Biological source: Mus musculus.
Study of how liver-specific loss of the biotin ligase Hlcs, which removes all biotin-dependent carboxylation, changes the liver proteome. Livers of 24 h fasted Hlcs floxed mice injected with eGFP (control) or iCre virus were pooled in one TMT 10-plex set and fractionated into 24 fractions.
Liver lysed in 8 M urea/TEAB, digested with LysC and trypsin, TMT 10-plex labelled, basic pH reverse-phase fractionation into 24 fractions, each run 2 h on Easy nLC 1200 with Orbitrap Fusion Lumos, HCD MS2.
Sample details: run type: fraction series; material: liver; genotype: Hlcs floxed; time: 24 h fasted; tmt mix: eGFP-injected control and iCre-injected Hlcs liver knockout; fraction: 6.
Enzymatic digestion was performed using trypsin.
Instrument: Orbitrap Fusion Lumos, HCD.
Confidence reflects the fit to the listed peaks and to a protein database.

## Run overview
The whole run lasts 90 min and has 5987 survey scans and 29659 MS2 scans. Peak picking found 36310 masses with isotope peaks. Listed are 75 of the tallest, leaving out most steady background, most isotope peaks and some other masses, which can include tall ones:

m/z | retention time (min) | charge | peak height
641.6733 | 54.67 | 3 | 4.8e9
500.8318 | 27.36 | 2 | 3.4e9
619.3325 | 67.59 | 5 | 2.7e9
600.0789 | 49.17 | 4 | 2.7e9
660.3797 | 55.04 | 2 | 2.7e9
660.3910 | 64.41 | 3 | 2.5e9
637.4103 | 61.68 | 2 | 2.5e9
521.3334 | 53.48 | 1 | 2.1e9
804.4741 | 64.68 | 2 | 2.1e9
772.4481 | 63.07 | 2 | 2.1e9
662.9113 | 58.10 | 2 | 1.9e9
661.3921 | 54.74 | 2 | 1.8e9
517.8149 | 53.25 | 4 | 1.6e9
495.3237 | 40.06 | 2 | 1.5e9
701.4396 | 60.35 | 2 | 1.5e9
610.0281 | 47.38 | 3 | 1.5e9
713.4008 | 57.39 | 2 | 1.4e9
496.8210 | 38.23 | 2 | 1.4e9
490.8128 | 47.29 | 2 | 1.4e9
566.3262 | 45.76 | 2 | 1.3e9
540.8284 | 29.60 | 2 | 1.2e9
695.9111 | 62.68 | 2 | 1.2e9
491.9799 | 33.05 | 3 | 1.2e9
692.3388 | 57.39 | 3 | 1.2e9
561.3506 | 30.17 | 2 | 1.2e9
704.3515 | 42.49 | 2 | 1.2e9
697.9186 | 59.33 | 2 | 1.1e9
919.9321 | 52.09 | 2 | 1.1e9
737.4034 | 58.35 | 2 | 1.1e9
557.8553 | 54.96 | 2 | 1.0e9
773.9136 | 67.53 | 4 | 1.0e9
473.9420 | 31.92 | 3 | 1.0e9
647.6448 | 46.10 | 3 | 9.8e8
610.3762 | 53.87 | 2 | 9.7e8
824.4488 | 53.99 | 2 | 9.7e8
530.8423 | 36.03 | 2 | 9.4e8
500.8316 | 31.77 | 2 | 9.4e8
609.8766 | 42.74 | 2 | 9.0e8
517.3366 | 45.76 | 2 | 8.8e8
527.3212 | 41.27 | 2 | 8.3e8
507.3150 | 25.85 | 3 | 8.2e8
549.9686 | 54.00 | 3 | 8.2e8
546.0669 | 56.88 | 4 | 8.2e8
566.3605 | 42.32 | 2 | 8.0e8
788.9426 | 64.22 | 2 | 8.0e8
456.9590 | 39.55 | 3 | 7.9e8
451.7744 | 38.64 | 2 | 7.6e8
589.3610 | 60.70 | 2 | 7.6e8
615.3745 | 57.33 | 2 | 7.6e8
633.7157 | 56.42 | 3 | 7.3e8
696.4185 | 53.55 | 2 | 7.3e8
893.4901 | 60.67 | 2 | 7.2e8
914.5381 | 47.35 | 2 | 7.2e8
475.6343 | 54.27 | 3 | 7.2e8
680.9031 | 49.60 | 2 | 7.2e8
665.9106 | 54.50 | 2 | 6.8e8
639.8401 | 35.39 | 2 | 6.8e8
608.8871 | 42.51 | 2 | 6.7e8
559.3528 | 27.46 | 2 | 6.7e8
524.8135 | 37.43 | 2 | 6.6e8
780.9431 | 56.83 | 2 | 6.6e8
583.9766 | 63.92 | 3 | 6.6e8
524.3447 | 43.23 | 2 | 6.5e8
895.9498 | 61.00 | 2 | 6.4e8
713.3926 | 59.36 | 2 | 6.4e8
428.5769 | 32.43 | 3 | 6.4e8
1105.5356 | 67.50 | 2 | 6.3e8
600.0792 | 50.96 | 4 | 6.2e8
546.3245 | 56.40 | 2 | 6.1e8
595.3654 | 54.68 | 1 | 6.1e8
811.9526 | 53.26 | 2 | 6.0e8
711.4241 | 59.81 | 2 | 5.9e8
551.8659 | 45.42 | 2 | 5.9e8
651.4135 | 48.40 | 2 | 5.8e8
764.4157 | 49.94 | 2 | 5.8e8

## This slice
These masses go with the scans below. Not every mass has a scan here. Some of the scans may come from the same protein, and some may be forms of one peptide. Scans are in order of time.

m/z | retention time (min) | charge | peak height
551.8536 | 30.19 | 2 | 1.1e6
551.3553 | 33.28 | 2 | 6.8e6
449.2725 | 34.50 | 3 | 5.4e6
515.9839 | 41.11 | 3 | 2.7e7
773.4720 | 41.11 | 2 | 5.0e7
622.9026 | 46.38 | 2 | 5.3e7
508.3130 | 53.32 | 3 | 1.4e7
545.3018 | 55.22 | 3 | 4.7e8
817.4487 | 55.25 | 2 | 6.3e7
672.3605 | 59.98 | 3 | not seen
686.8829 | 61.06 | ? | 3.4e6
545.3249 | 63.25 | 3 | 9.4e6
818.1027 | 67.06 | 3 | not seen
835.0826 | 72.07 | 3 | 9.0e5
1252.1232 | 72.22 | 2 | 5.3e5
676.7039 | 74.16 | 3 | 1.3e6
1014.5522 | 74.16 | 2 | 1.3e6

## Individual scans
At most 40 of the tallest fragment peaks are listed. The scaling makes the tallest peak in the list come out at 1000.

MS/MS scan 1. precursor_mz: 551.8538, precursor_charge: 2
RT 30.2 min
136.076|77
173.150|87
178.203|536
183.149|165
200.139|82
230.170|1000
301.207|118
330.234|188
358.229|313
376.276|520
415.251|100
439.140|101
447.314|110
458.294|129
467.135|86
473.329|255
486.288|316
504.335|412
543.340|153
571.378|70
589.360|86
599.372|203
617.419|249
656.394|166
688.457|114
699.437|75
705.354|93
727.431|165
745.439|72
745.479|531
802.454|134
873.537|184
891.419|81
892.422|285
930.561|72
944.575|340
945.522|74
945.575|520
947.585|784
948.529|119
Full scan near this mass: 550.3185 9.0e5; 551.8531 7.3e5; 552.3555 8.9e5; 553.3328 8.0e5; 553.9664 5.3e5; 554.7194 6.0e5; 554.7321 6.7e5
Peptide candidates:
  [+229.1629]-QGALGAK[+229.1629]	0.99
Source protein: Vitamin K-dependent protein S (Pros1, Q08761)
What each peak is:
136.076|77 (?)
173.150|87 (?)
178.203|536 (?)
183.149|165 (?)
200.139|82 (?)
230.170|1000 (cleaved tag)
301.207|118 (?)
330.234|188 (a1)
358.229|313 (b1)
376.276|520 (y1)
415.251|100 (b2)
439.140|101 (?)
447.314|110 (y2)
458.294|129 (a3)
467.135|86 (?)
473.329|255 (?)
486.288|316 (b3)
504.335|412 (y3)
543.340|153 (precursor-NH3^2)
571.378|70 (a4)
589.360|86 (?)
599.372|203 (b4)
617.419|249 (y4)
656.394|166 (b5)
688.457|114 (y5)
699.437|75 (a6)
705.354|93 (?)
727.431|165 (b6)
745.439|72 (?)
745.479|531 (y6)
802.454|134 (?)
873.537|184 (?)
891.419|81 (?)
892.422|285 (?)
930.561|72 (?)
944.575|340 (?)
945.522|74 (?)
945.575|520 (?)
947.585|784 (?)
948.529|119 (?)

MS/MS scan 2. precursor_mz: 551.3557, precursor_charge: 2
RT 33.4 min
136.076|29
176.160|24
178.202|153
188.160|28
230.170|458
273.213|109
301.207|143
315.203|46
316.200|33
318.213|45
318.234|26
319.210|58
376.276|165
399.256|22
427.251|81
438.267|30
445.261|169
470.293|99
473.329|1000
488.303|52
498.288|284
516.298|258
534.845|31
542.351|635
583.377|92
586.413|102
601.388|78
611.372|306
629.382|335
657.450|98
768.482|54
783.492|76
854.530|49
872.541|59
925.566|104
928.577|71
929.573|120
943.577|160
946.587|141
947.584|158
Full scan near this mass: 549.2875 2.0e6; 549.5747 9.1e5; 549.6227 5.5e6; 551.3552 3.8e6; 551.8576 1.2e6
Peptide candidates:
  [+229.1629]-GTGAIPK[+229.1629]	0.90
Source protein: EH domain-binding protein 1-like protein 1 (Ehbp1l1, Q99MS7)
What each peak is:
136.076|29 (?)
176.160|24 (?)
178.202|153 (?)
188.160|28 (?)
230.170|458 (cleaved tag)
273.213|109 (?)
301.207|143 (?)
315.203|46 (?)
316.200|33 (?)
318.213|45 (?)
318.234|26 (?)
319.210|58 (?)
376.276|165 (y1)
399.256|22 (y6-H2O^2)
427.251|81 (b3-H2O)
438.267|30 (?)
445.261|169 (b3)
470.293|99 (?)
473.329|1000 (y2)
488.303|52 (a4)
498.288|284 (b4-H2O)
516.298|258 (b4)
534.845|31 (?)
542.351|635 (precursor-H2O^2)
583.377|92 (?)
586.413|102 (y3)
601.388|78 (a5)
611.372|306 (b5-H2O)
629.382|335 (b5)
657.450|98 (y4)
768.482|54 (?)
783.492|76 (?)
854.530|49 (?)
872.541|59 (?)
925.566|104 (?)
928.577|71 (?)
929.573|120 (?)
943.577|160 (?)
946.587|141 (?)
947.584|158 (?)

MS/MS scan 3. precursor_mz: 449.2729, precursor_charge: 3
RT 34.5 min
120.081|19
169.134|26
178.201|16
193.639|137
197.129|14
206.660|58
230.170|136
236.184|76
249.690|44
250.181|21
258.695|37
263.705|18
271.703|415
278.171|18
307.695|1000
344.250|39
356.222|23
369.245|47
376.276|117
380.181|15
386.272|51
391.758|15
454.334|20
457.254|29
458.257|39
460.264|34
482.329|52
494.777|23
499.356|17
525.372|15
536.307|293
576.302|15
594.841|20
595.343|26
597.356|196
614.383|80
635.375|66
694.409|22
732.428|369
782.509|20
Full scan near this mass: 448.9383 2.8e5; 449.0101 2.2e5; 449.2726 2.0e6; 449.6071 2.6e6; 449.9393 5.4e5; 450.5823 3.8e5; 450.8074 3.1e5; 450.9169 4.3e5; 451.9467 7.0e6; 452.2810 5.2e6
Peptide candidates:
  [+229.1629]-RIDPVC[+57.0215]K[+229.1629]	0.99
Source protein: Acetyl-CoA carboxylase 2 (Acacb, E9Q4Z2)
What each peak is:
120.081|19 (?)
169.134|26 (internal-PV-CO)
178.201|16 (?)
193.639|137 (b1^2)
197.129|14 (internal-PV)
206.660|58 (?)
230.170|136 (cleaved tag)
236.184|76 (?)
249.690|44 (?)
250.181|21 (b2^2)
258.695|37 (?)
263.705|18 (?)
271.703|415 (?)
278.171|18 (?)
307.695|1000 (b3^2)
344.250|39 (?)
356.222|23 (b4^2)
369.245|47 (?)
376.276|117 (y1)
380.181|15 (?)
386.272|51 (b1)
391.758|15 (?)
454.334|20 (?)
457.254|29 (?)
458.257|39 (?)
460.264|34 (?)
482.329|52 (b2-NH3)
494.777|23 (?)
499.356|17 (b2)
525.372|15 (?)
536.307|293 (y2)
576.302|15 (?)
594.841|20 (?)
595.343|26 (?)
597.356|196 (b3-NH3)
614.383|80 (b3)
635.375|66 (y3)
694.409|22 (b4-NH3)
732.428|369 (y4)
782.509|20 (?)

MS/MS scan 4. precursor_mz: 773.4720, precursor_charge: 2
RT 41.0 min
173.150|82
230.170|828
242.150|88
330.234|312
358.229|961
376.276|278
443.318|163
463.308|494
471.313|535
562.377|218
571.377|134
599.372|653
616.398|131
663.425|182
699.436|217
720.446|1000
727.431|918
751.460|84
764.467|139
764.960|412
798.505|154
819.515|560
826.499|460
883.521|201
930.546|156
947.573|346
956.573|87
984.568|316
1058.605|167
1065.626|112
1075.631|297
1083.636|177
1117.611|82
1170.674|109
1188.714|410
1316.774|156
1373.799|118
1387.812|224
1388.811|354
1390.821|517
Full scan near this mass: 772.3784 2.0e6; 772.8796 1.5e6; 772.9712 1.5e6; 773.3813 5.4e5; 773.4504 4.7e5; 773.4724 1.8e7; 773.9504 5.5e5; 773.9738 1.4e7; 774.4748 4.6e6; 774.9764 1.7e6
Peptide candidates:
  [+229.1629]-QLQQVGTVSK[+229.1629]	0.99
Source protein: Mitochondrial amidoxime reducing component 2 (Mtarc2, Q922Q1)
What each peak is:
173.150|82 (?)
230.170|828 (cleaved tag)
242.150|88 (internal-LQ)
330.234|312 (a1)
358.229|961 (b1)
376.276|278 (y1)
443.318|163 (a2)
463.308|494 (y2)
471.313|535 (b2)
562.377|218 (y3)
571.377|134 (a3)
599.372|653 (b3)
616.398|131 (?)
663.425|182 (y4)
699.436|217 (a4)
720.446|1000 (y5)
727.431|918 (b4)
751.460|84 (?)
764.467|139 (precursor-H2O^2)
764.960|412 (precursor-NH3^2)
798.505|154 (a5)
819.515|560 (y6)
826.499|460 (b5)
883.521|201 (b6)
930.546|156 (y7-NH3)
947.573|346 (y7)
956.573|87 (a7)
984.568|316 (b7)
1058.605|167 (y8-NH3)
1065.626|112 (b8-H2O)
1075.631|297 (y8)
1083.636|177 (b8)
1117.611|82 (?)
1170.674|109 (b9)
1188.714|410 (y9)
1316.774|156 (?)
1373.799|118 (?)
1387.812|224 (?)
1388.811|354 (?)
1390.821|517 (?)

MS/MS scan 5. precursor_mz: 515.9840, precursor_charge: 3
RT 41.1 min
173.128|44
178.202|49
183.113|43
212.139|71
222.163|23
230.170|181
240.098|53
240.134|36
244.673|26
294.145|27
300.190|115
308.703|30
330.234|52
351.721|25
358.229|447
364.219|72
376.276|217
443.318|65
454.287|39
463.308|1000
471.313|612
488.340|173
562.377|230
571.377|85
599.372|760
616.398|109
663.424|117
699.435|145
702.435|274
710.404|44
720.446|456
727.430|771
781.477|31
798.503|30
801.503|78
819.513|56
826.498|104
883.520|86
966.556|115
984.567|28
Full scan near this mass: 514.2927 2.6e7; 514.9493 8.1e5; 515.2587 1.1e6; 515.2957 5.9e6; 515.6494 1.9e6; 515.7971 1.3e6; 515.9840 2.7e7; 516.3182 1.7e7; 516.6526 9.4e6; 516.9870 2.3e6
Same neutral mass as scan 4, in a different charge state and at about the same time. The peaks in common include scan 4's b6, b7, y1, y2, y3, y4, y5 and y6.
Peptide candidates:
  [+229.1629]-QLQQVGTVSK[+229.1629]	0.99
Source protein: Mitochondrial amidoxime reducing component 2 (Mtarc2, Q922Q1)
What each peak is:
173.128|44 (?)
178.202|49 (?)
183.113|43 (?)
212.139|71 (?)
222.163|23 (?)
230.170|181 (cleaved tag)
240.098|53 (?)
240.134|36 (?)
244.673|26 (?)
294.145|27 (?)
300.190|115 (?)
308.703|30 (?)
330.234|52 (a1)
351.721|25 (y5-H2O^2)
358.229|447 (b1)
364.219|72 (?)
376.276|217 (y1)
443.318|65 (a2)
454.287|39 (b2-NH3)
463.308|1000 (y2)
471.313|612 (b2)
488.340|173 (?)
562.377|230 (y3)
571.377|85 (a3)
599.372|760 (b3)
616.398|109 (?)
663.424|117 (y4)
699.435|145 (a4)
702.435|274 (y5-H2O)
710.404|44 (b4-NH3)
720.446|456 (y5)
727.430|771 (b4)
781.477|31 (?)
798.503|30 (a5)
801.503|78 (y6-H2O)
819.513|56 (y6)
826.498|104 (b5)
883.520|86 (b6)
966.556|115 (b7-H2O)
984.567|28 (b7)

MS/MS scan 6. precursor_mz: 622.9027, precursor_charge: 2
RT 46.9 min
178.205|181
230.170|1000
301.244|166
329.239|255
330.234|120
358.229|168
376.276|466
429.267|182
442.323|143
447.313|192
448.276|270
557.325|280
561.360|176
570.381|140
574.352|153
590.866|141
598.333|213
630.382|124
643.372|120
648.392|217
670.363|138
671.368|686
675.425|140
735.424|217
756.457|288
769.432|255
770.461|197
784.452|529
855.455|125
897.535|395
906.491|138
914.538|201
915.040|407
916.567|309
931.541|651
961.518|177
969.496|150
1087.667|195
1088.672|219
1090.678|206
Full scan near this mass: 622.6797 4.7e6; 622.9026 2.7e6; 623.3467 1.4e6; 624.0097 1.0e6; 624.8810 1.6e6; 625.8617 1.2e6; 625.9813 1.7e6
Peptide candidates:
  [+229.1629]-VLQAEVK[+229.1629]	0.95
Source protein: Acetyl-CoA carboxylase 2 (Acacb, E9Q4Z2)
What each peak is:
178.205|181 (?)
230.170|1000 (cleaved tag)
301.244|166 (a1)
329.239|255 (b1)
330.234|120 (?)
358.229|168 (?)
376.276|466 (y1)
429.267|182 (?)
442.323|143 (b2)
447.313|192 (?)
448.276|270 (?)
557.325|280 (?)
561.360|176 (?)
570.381|140 (b3)
574.352|153 (?)
590.866|141 (?)
598.333|213 (?)
630.382|124 (?)
643.372|120 (?)
648.392|217 (?)
670.363|138 (?)
671.368|686 (?)
675.425|140 (y4)
735.424|217 (?)
756.457|288 (?)
769.432|255 (?)
770.461|197 (b5)
784.452|529 (?)
855.455|125 (?)
897.535|395 (?)
906.491|138 (?)
914.538|201 (?)
915.040|407 (?)
916.567|309 (y6)
931.541|651 (?)
961.518|177 (?)
969.496|150 (?)
1087.667|195 (?)
1088.672|219 (?)
1090.678|206 (?)

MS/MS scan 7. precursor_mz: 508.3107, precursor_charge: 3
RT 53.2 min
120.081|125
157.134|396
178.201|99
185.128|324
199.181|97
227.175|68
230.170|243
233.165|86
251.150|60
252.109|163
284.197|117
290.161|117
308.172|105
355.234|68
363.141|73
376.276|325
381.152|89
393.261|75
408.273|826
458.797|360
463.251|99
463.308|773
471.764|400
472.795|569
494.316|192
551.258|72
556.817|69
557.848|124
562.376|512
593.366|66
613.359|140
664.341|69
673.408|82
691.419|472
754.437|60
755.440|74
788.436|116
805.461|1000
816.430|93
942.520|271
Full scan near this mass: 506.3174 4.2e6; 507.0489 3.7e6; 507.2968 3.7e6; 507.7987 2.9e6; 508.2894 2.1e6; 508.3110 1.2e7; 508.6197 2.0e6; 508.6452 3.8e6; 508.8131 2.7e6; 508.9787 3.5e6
Peptide candidates:
  LAILGIHNEVSK[+229.1629]	0.99
Source protein: Alpha-actinin-1 (Actn1, Q7TPR4)
What each peak is:
120.081|125 (?)
157.134|396 (a2)
178.201|99 (?)
185.128|324 (b2)
199.181|97 (internal-IL-CO)
227.175|68 (internal-IL)
230.170|243 (cleaved tag)
233.165|86 (?)
251.150|60 (internal-IH)
252.109|163 (internal-HN)
284.197|117 (internal-ILG)
290.161|117 (?)
308.172|105 (internal-GIH)
355.234|68 (internal-AILG)
363.141|73 (internal-HNE-H2O)
376.276|325 (y1)
381.152|89 (internal-HNE)
393.261|75 (?)
408.273|826 (?)
458.797|360 (?)
463.251|99 (y6-NH3^2)
463.308|773 (y2)
471.764|400 (y6^2)
472.795|569 (?)
494.316|192 (?)
551.258|72 (?)
556.817|69 (y8^2)
557.848|124 (?)
562.376|512 (y3)
593.366|66 (?)
613.359|140 (y9^2)
664.341|69 (?)
673.408|82 (y4-H2O)
691.419|472 (y4)
754.437|60 (?)
755.440|74 (?)
788.436|116 (y5-NH3)
805.461|1000 (y5)
816.430|93 (?)
942.520|271 (y6)

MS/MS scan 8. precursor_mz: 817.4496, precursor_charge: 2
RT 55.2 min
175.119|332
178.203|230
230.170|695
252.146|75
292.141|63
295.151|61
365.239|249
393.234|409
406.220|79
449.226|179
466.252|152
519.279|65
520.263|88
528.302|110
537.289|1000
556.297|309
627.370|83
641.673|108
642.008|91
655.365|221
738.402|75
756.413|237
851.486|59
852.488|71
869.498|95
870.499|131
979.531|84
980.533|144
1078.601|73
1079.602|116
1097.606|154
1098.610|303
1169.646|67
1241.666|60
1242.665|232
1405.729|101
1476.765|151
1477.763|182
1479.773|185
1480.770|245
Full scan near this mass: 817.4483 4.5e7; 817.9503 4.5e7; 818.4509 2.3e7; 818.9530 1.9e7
Peptide candidates:
  [+229.1629]-YYVTIIDAPGHR	0.99
Source protein: Elongation factor 1-alpha 1 (Eef1a1, P10126)
What each peak is:
175.119|332 (y1)
178.203|230 (?)
230.170|695 (cleaved tag)
252.146|75 (?)
292.141|63 (internal-PGH)
295.151|61 (y2-NH3)
365.239|249 (a1)
393.234|409 (b1)
406.220|79 (?)
449.226|179 (y4-NH3)
466.252|152 (y4)
519.279|65 (?)
520.263|88 (y5-NH3)
528.302|110 (a2)
537.289|1000 (y5)
556.297|309 (b2)
627.370|83 (a3)
641.673|108 (?)
642.008|91 (?)
655.365|221 (b3)
738.402|75 (b4-H2O)
756.413|237 (b4)
851.486|59 (b5-H2O)
852.488|71 (?)
869.498|95 (b5)
870.499|131 (?)
979.531|84 (y9)
980.533|144 (?)
1078.601|73 (y10)
1079.602|116 (b7-H2O)
1097.606|154 (b7)
1098.610|303 (?)
1169.646|67 (?)
1241.666|60 (y11)
1242.665|232 (?)
1405.729|101 (?)
1476.765|151 (?)
1477.763|182 (?)
1479.773|185 (?)
1480.770|245 (?)

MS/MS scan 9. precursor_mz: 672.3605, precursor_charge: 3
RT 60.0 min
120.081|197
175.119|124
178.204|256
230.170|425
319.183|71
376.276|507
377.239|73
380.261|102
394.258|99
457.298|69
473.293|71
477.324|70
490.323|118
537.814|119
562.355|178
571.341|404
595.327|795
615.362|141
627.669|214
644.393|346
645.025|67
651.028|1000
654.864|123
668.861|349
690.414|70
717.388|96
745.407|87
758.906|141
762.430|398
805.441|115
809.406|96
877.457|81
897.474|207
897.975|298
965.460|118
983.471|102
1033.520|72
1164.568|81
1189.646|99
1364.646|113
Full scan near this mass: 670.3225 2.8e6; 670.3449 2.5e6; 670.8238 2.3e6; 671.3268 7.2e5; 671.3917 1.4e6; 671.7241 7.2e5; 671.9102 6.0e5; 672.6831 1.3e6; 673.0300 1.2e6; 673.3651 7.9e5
Peptide candidates:
  [+229.1629]-K[+229.1629]AESAEDFPM[+15.9949]LFR	0.99
Source protein: Acetyl-CoA carboxylase 2 (Acacb, E9Q4Z2)
What each peak is:
120.081|197 (immonium F)
175.119|124 (y1)
178.204|256 (?)
230.170|425 (cleaved tag)
319.183|71 (?)
376.276|507 (?)
377.239|73 (?)
380.261|102 (?)
394.258|99 (b3^2)
457.298|69 (?)
473.293|71 (b5^2)
477.324|70 (?)
490.323|118 (?)
537.814|119 (b6^2)
562.355|178 (?)
571.341|404 (?)
595.327|795 (b7^2)
615.362|141 (y5-CH4SO)
627.669|214 (?)
644.393|346 (?)
645.025|67 (?)
651.028|1000 (precursor-CH4SO^3)
654.864|123 (?)
668.861|349 (b8^2)
690.414|70 (?)
717.388|96 (b9^2)
745.407|87 (?)
758.906|141 (?)
762.430|398 (y6-CH4SO)
805.441|115 (?)
809.406|96 (y6-NH3)
877.457|81 (y7-CH4SO)
897.474|207 (?)
897.975|298 (?)
965.460|118 (?)
983.471|102 (?)
1033.520|72 (?)
1164.568|81 (y10-CH4SO)
1189.646|99 (b7)
1364.646|113 (y12-CH4SO)

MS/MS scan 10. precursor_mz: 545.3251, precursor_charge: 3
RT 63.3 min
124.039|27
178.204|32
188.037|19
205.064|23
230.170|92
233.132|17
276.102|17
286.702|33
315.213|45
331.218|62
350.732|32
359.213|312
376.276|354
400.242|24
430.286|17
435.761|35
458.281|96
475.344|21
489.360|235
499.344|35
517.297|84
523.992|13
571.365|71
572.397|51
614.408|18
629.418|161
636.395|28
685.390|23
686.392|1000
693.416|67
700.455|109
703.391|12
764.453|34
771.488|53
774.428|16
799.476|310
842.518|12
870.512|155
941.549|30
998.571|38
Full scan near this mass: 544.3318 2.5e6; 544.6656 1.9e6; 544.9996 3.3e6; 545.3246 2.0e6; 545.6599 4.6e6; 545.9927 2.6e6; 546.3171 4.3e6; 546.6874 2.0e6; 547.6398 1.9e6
Peptide candidates:
  [+229.1629]-EVLDIAAGM[+15.9949]IK[+229.1629]	0.99
Source protein: Methionine aminopeptidase 1 (Metap1, Q8BP48)
What each peak is:
124.039|27 (?)
178.204|32 (?)
188.037|19 (?)
205.064|23 (internal-GM[+15.9949])
230.170|92 (cleaved tag)
233.132|17 (?)
276.102|17 (internal-AGM[+15.9949])
286.702|33 (?)
315.213|45 (?)
331.218|62 (a1)
350.732|32 (?)
359.213|312 (b1)
376.276|354 (y1)
400.242|24 (?)
430.286|17 (a2)
435.761|35 (?)
458.281|96 (b2)
475.344|21 (?)
489.360|235 (y2)
499.344|35 (?)
517.297|84 (?)
523.992|13 (precursor-CH4SO^3)
571.365|71 (b3)
572.397|51 (y3-CH4SO)
614.408|18 (?)
629.418|161 (y4-CH4SO)
636.395|28 (y3)
685.390|23 (?)
686.392|1000 (b4)
693.416|67 (y4)
700.455|109 (y5-CH4SO)
703.391|12 (?)
764.453|34 (y5)
771.488|53 (y6-CH4SO)
774.428|16 (?)
799.476|310 (b5)
842.518|12 (a6)
870.512|155 (b6)
941.549|30 (b7)
998.571|38 (b8)

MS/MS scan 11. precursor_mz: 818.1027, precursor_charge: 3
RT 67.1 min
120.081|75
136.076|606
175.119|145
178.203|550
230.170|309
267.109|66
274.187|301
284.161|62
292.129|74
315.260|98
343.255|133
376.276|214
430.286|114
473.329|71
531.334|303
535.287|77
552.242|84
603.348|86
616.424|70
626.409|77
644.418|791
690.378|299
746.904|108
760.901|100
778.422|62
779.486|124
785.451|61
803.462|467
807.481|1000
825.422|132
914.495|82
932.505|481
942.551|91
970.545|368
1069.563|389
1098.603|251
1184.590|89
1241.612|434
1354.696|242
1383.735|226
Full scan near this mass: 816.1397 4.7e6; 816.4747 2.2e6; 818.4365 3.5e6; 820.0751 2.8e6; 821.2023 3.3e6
Peptide candidates:
  [+229.1629]-ISTLYYQLGDHELSLSEVR	0.99
Source protein: DnaJ homolog subfamily C member 3 (Dnajc3, Q91YW3)
What each peak is:
120.081|75 (?)
136.076|606 (immonium Y)
175.119|145 (y1)
178.203|550 (?)
230.170|309 (cleaved tag)
267.109|66 (internal-HE)
274.187|301 (y2)
284.161|62 (?)
292.129|74 (internal-YQ)
315.260|98 (a1)
343.255|133 (b1)
376.276|214 (?)
430.286|114 (b2)
473.329|71 (?)
531.334|303 (b3)
535.287|77 (y9^2)
552.242|84 (?)
603.348|86 (y5)
616.424|70 (a4)
626.409|77 (b4-H2O)
644.418|791 (b4)
690.378|299 (y6)
746.904|108 (?)
760.901|100 (b11^2)
778.422|62 (?)
779.486|124 (a5)
785.451|61 (y7-H2O)
803.462|467 (y7)
807.481|1000 (b5)
825.422|132 (b12^2)
914.495|82 (y8-H2O)
932.505|481 (y8)
942.551|91 (a6)
970.545|368 (b6)
1069.563|389 (y9)
1098.603|251 (b7)
1184.590|89 (y10)
1241.612|434 (y11)
1354.696|242 (y12)
1383.735|226 (b10)

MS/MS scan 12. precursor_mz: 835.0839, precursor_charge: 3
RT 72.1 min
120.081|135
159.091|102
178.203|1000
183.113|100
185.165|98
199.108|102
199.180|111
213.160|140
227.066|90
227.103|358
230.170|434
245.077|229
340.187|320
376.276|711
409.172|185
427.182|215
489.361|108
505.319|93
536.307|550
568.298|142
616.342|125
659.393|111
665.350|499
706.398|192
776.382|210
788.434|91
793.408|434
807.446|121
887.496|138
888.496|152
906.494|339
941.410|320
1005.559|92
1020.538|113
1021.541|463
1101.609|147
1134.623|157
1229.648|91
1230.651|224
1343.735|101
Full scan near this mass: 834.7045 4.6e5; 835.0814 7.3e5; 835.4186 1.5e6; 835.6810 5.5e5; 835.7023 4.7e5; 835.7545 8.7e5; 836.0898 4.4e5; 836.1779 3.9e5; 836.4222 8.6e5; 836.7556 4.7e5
Peptide candidates:
  EDLSLPELLDEEDVLQEC[+57.0215]K[+229.1629]	0.90
Source protein: Serine/threonine-protein phosphatase 6 regulatory subunit 1 (Ppp6r1, Q7TSI3)
What each peak is:
120.081|135 (?)
159.091|102 (?)
178.203|1000 (?)
183.113|100 (?)
185.165|98 (?)
199.108|102 (?)
199.180|111 (?)
213.160|140 (?)
227.066|90 (b2-H2O)
227.103|358 (?)
230.170|434 (cleaved tag)
245.077|229 (b2)
340.187|320 (internal-LPE)
376.276|711 (y1)
409.172|185 (?)
427.182|215 (b4-H2O)
489.361|108 (?)
505.319|93 (?)
536.307|550 (y2)
568.298|142 (internal-PELLD)
616.342|125 (?)
659.393|111 (?)
665.350|499 (y3)
706.398|192 (?)
776.382|210 (y4-NH3)
788.434|91 (?)
793.408|434 (y4)
807.446|121 (?)
887.496|138 (?)
888.496|152 (?)
906.494|339 (y5)
941.410|320 (?)
1005.559|92 (y6)
1020.538|113 (?)
1021.541|463 (?)
1101.609|147 (?)
1134.623|157 (?)
1229.648|91 (?)
1230.651|224 (?)
1343.735|101 (?)

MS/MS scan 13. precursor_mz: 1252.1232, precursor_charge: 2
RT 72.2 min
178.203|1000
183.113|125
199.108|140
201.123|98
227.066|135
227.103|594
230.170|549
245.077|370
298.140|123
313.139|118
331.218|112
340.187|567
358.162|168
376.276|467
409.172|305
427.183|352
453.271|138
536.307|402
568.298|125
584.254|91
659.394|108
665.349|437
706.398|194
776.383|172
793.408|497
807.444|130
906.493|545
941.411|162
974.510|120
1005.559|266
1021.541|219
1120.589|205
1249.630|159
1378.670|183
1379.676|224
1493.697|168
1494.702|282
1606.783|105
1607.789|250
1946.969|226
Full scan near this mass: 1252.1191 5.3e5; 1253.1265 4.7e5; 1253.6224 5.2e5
The same neutral mass as scan 12, in a different charge state and at about the same time. Recurring here: scan 12's b2, y1, y2, y3, y4, y5 and y6.
Peptide candidates:
  EDLSLPELLDEEDVLQEC[+57.0215]K[+229.1629]	0.99
Source protein: Serine/threonine-protein phosphatase 6 regulatory subunit 1 (Ppp6r1, Q7TSI3)
What each peak is:
178.203|1000 (?)
183.113|125 (internal-LS-H2O)
199.108|140 (internal-PE-CO)
201.123|98 (internal-LS)
227.066|135 (b2-H2O)
227.103|594 (internal-PE)
230.170|549 (cleaved tag)
245.077|370 (b2)
298.140|123 (?)
313.139|118 (?)
331.218|112 (?)
340.187|567 (internal-LPE)
358.162|168 (b3)
376.276|467 (y1)
409.172|305 (?)
427.183|352 (b4-H2O)
453.271|138 (internal-LPEL)
536.307|402 (y2)
568.298|125 (internal-PELLD)
584.254|91 (?)
659.394|108 (?)
665.349|437 (y3)
706.398|194 (?)
776.383|172 (y4-NH3)
793.408|497 (y4)
807.444|130 (?)
906.493|545 (y5)
941.411|162 (?)
974.510|120 (?)
1005.559|266 (y6)
1021.541|219 (?)
1120.589|205 (y7)
1249.630|159 (y8)
1378.670|183 (y9)
1379.676|224 (y9+i)
1493.697|168 (y10)
1494.702|282 (y10+i)
1606.783|105 (y11)
1607.789|250 (?)
1946.969|226 (?)

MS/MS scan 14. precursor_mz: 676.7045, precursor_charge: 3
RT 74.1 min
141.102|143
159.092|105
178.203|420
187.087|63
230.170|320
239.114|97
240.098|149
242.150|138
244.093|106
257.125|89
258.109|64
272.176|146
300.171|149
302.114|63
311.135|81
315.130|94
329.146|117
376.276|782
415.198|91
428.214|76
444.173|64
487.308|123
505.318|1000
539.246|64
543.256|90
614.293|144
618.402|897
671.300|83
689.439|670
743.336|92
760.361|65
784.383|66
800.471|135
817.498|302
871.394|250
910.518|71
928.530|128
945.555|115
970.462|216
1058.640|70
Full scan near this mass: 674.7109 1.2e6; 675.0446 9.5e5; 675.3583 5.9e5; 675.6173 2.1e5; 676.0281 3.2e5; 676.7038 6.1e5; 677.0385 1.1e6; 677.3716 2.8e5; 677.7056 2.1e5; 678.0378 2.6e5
Peptide candidates:
  LWDQAEQVLQQALEK[+229.1629]	0.99
Source protein: Threonine--tRNA ligase, mitochondrial (Tars2, Q3UQ84)
What each peak is:
141.102|143 (?)
159.092|105 (immonium W)
178.203|420 (?)
187.087|63 (?)
230.170|320 (cleaved tag)
239.114|97 (?)
240.098|149 (internal-EQ-H2O)
242.150|138 (internal-LQ)
244.093|106 (internal-DQ)
257.125|89 (internal-QQ)
258.109|64 (internal-EQ)
272.176|146 (a2)
300.171|149 (b2)
302.114|63 (internal-WD)
311.135|81 (internal-QAE-H2O)
315.130|94 (internal-DQA)
329.146|117 (internal-QAE)
376.276|782 (y1)
415.198|91 (b3)
428.214|76 (internal-AEQV)
444.173|64 (internal-DQAE)
487.308|123 (y2-H2O)
505.318|1000 (y2)
539.246|64 (?)
543.256|90 (b4)
614.293|144 (b5)
618.402|897 (y3)
671.300|83 (?)
689.439|670 (y4)
743.336|92 (b6)
760.361|65 (?)
784.383|66 (?)
800.471|135 (y5-NH3)
817.498|302 (y5)
871.394|250 (b7)
910.518|71 (?)
928.530|128 (y6-NH3)
945.555|115 (y6)
970.462|216 (b8)
1058.640|70 (y7)

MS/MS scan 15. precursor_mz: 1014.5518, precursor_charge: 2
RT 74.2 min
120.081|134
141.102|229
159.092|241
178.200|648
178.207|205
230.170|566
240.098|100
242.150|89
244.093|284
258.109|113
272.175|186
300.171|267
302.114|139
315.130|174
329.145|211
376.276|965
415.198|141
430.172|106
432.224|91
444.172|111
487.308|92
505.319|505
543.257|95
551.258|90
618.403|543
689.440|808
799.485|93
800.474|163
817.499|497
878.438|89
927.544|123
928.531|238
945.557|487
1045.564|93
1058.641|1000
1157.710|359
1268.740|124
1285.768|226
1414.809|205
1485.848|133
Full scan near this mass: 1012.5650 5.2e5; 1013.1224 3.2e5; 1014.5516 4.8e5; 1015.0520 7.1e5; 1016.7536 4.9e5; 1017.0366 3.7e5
Same neutral mass as scan 14, in a different charge state and at about the same time. Recurring here: that scan's b4, y1, y2, y3, y4, y5, y6 and y7.
Peptide candidates:
  LWDQAEQVLQQALEK[+229.1629]	0.99
Source protein: Threonine--tRNA ligase, mitochondrial (Tars2, Q3UQ84)
What each peak is:
120.081|134 (?)
141.102|229 (?)
159.092|241 (immonium W)
178.200|648 (?)
178.207|205 (?)
230.170|566 (cleaved tag)
240.098|100 (internal-EQ-H2O)
242.150|89 (internal-LQ)
244.093|284 (internal-DQ)
258.109|113 (internal-EQ)
272.175|186 (a2)
300.171|267 (b2)
302.114|139 (internal-WD)
315.130|174 (internal-DQA)
329.145|211 (internal-QAE)
376.276|965 (y1)
415.198|141 (b3)
430.172|106 (internal-WDQ)
432.224|91 (?)
444.172|111 (internal-DQAE)
487.308|92 (y2-H2O)
505.319|505 (y2)
543.257|95 (b4)
551.258|90 (?)
618.403|543 (y3)
689.440|808 (y4)
799.485|93 (y5-H2O)
800.474|163 (y5-NH3)
817.499|497 (y5)
878.438|89 (?)
927.544|123 (y6-H2O)
928.531|238 (y6-NH3)
945.557|487 (y6)
1045.564|93 (?)
1058.641|1000 (y7)
1157.710|359 (y8)
1268.740|124 (y9-NH3)
1285.768|226 (y9)
1414.809|205 (y10)
1485.848|133 (y11)

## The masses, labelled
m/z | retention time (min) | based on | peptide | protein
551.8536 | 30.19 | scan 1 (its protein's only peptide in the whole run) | [+229.1629]-QGALGAK[+229.1629] | Pros1 (rests on one peptide)
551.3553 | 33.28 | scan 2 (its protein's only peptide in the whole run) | [+229.1629]-GTGAIPK[+229.1629] | Ehbp1l1 (rests on one peptide)
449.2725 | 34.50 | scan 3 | [+229.1629]-RIDPVC[+57.0215]K[+229.1629] | Acacb
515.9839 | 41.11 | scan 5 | [+229.1629]-QLQQVGTVSK[+229.1629] | Mtarc2
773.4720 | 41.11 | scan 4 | [+229.1629]-QLQQVGTVSK[+229.1629] | Mtarc2
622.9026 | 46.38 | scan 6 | [+229.1629]-VLQAEVK[+229.1629] | Acacb
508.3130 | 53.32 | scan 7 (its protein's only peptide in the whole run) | LAILGIHNEVSK[+229.1629] | Actn1 (rests on one peptide)
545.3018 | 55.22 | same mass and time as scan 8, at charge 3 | [+229.1629]-YYVTIIDAPGHR | Eef1a1
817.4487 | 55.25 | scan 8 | [+229.1629]-YYVTIIDAPGHR | Eef1a1
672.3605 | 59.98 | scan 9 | [+229.1629]-K[+229.1629]AESAEDFPM[+15.9949]LFR | Acacb
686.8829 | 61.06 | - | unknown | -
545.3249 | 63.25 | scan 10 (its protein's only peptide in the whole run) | [+229.1629]-EVLDIAAGM[+15.9949]IK[+229.1629] | Metap1 (rests on one peptide)
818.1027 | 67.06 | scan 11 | [+229.1629]-ISTLYYQLGDHELSLSEVR | Dnajc3
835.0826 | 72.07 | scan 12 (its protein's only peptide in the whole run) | EDLSLPELLDEEDVLQEC[+57.0215]K[+229.1629] | Ppp6r1 (rests on one peptide)
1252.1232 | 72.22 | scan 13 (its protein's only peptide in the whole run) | EDLSLPELLDEEDVLQEC[+57.0215]K[+229.1629] | Ppp6r1 (rests on one peptide)
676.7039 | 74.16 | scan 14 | LWDQAEQVLQQALEK[+229.1629] | Tars2
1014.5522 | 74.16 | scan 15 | LWDQAEQVLQQALEK[+229.1629] | Tars2

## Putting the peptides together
- Scans 3, 6 and 9: 3 peptides of Acetyl-CoA carboxylase 2 (Acacb, E9Q4Z2). These scans cover residues 456-468, 1617-1623 and 2240-2246 of its 2448 residues.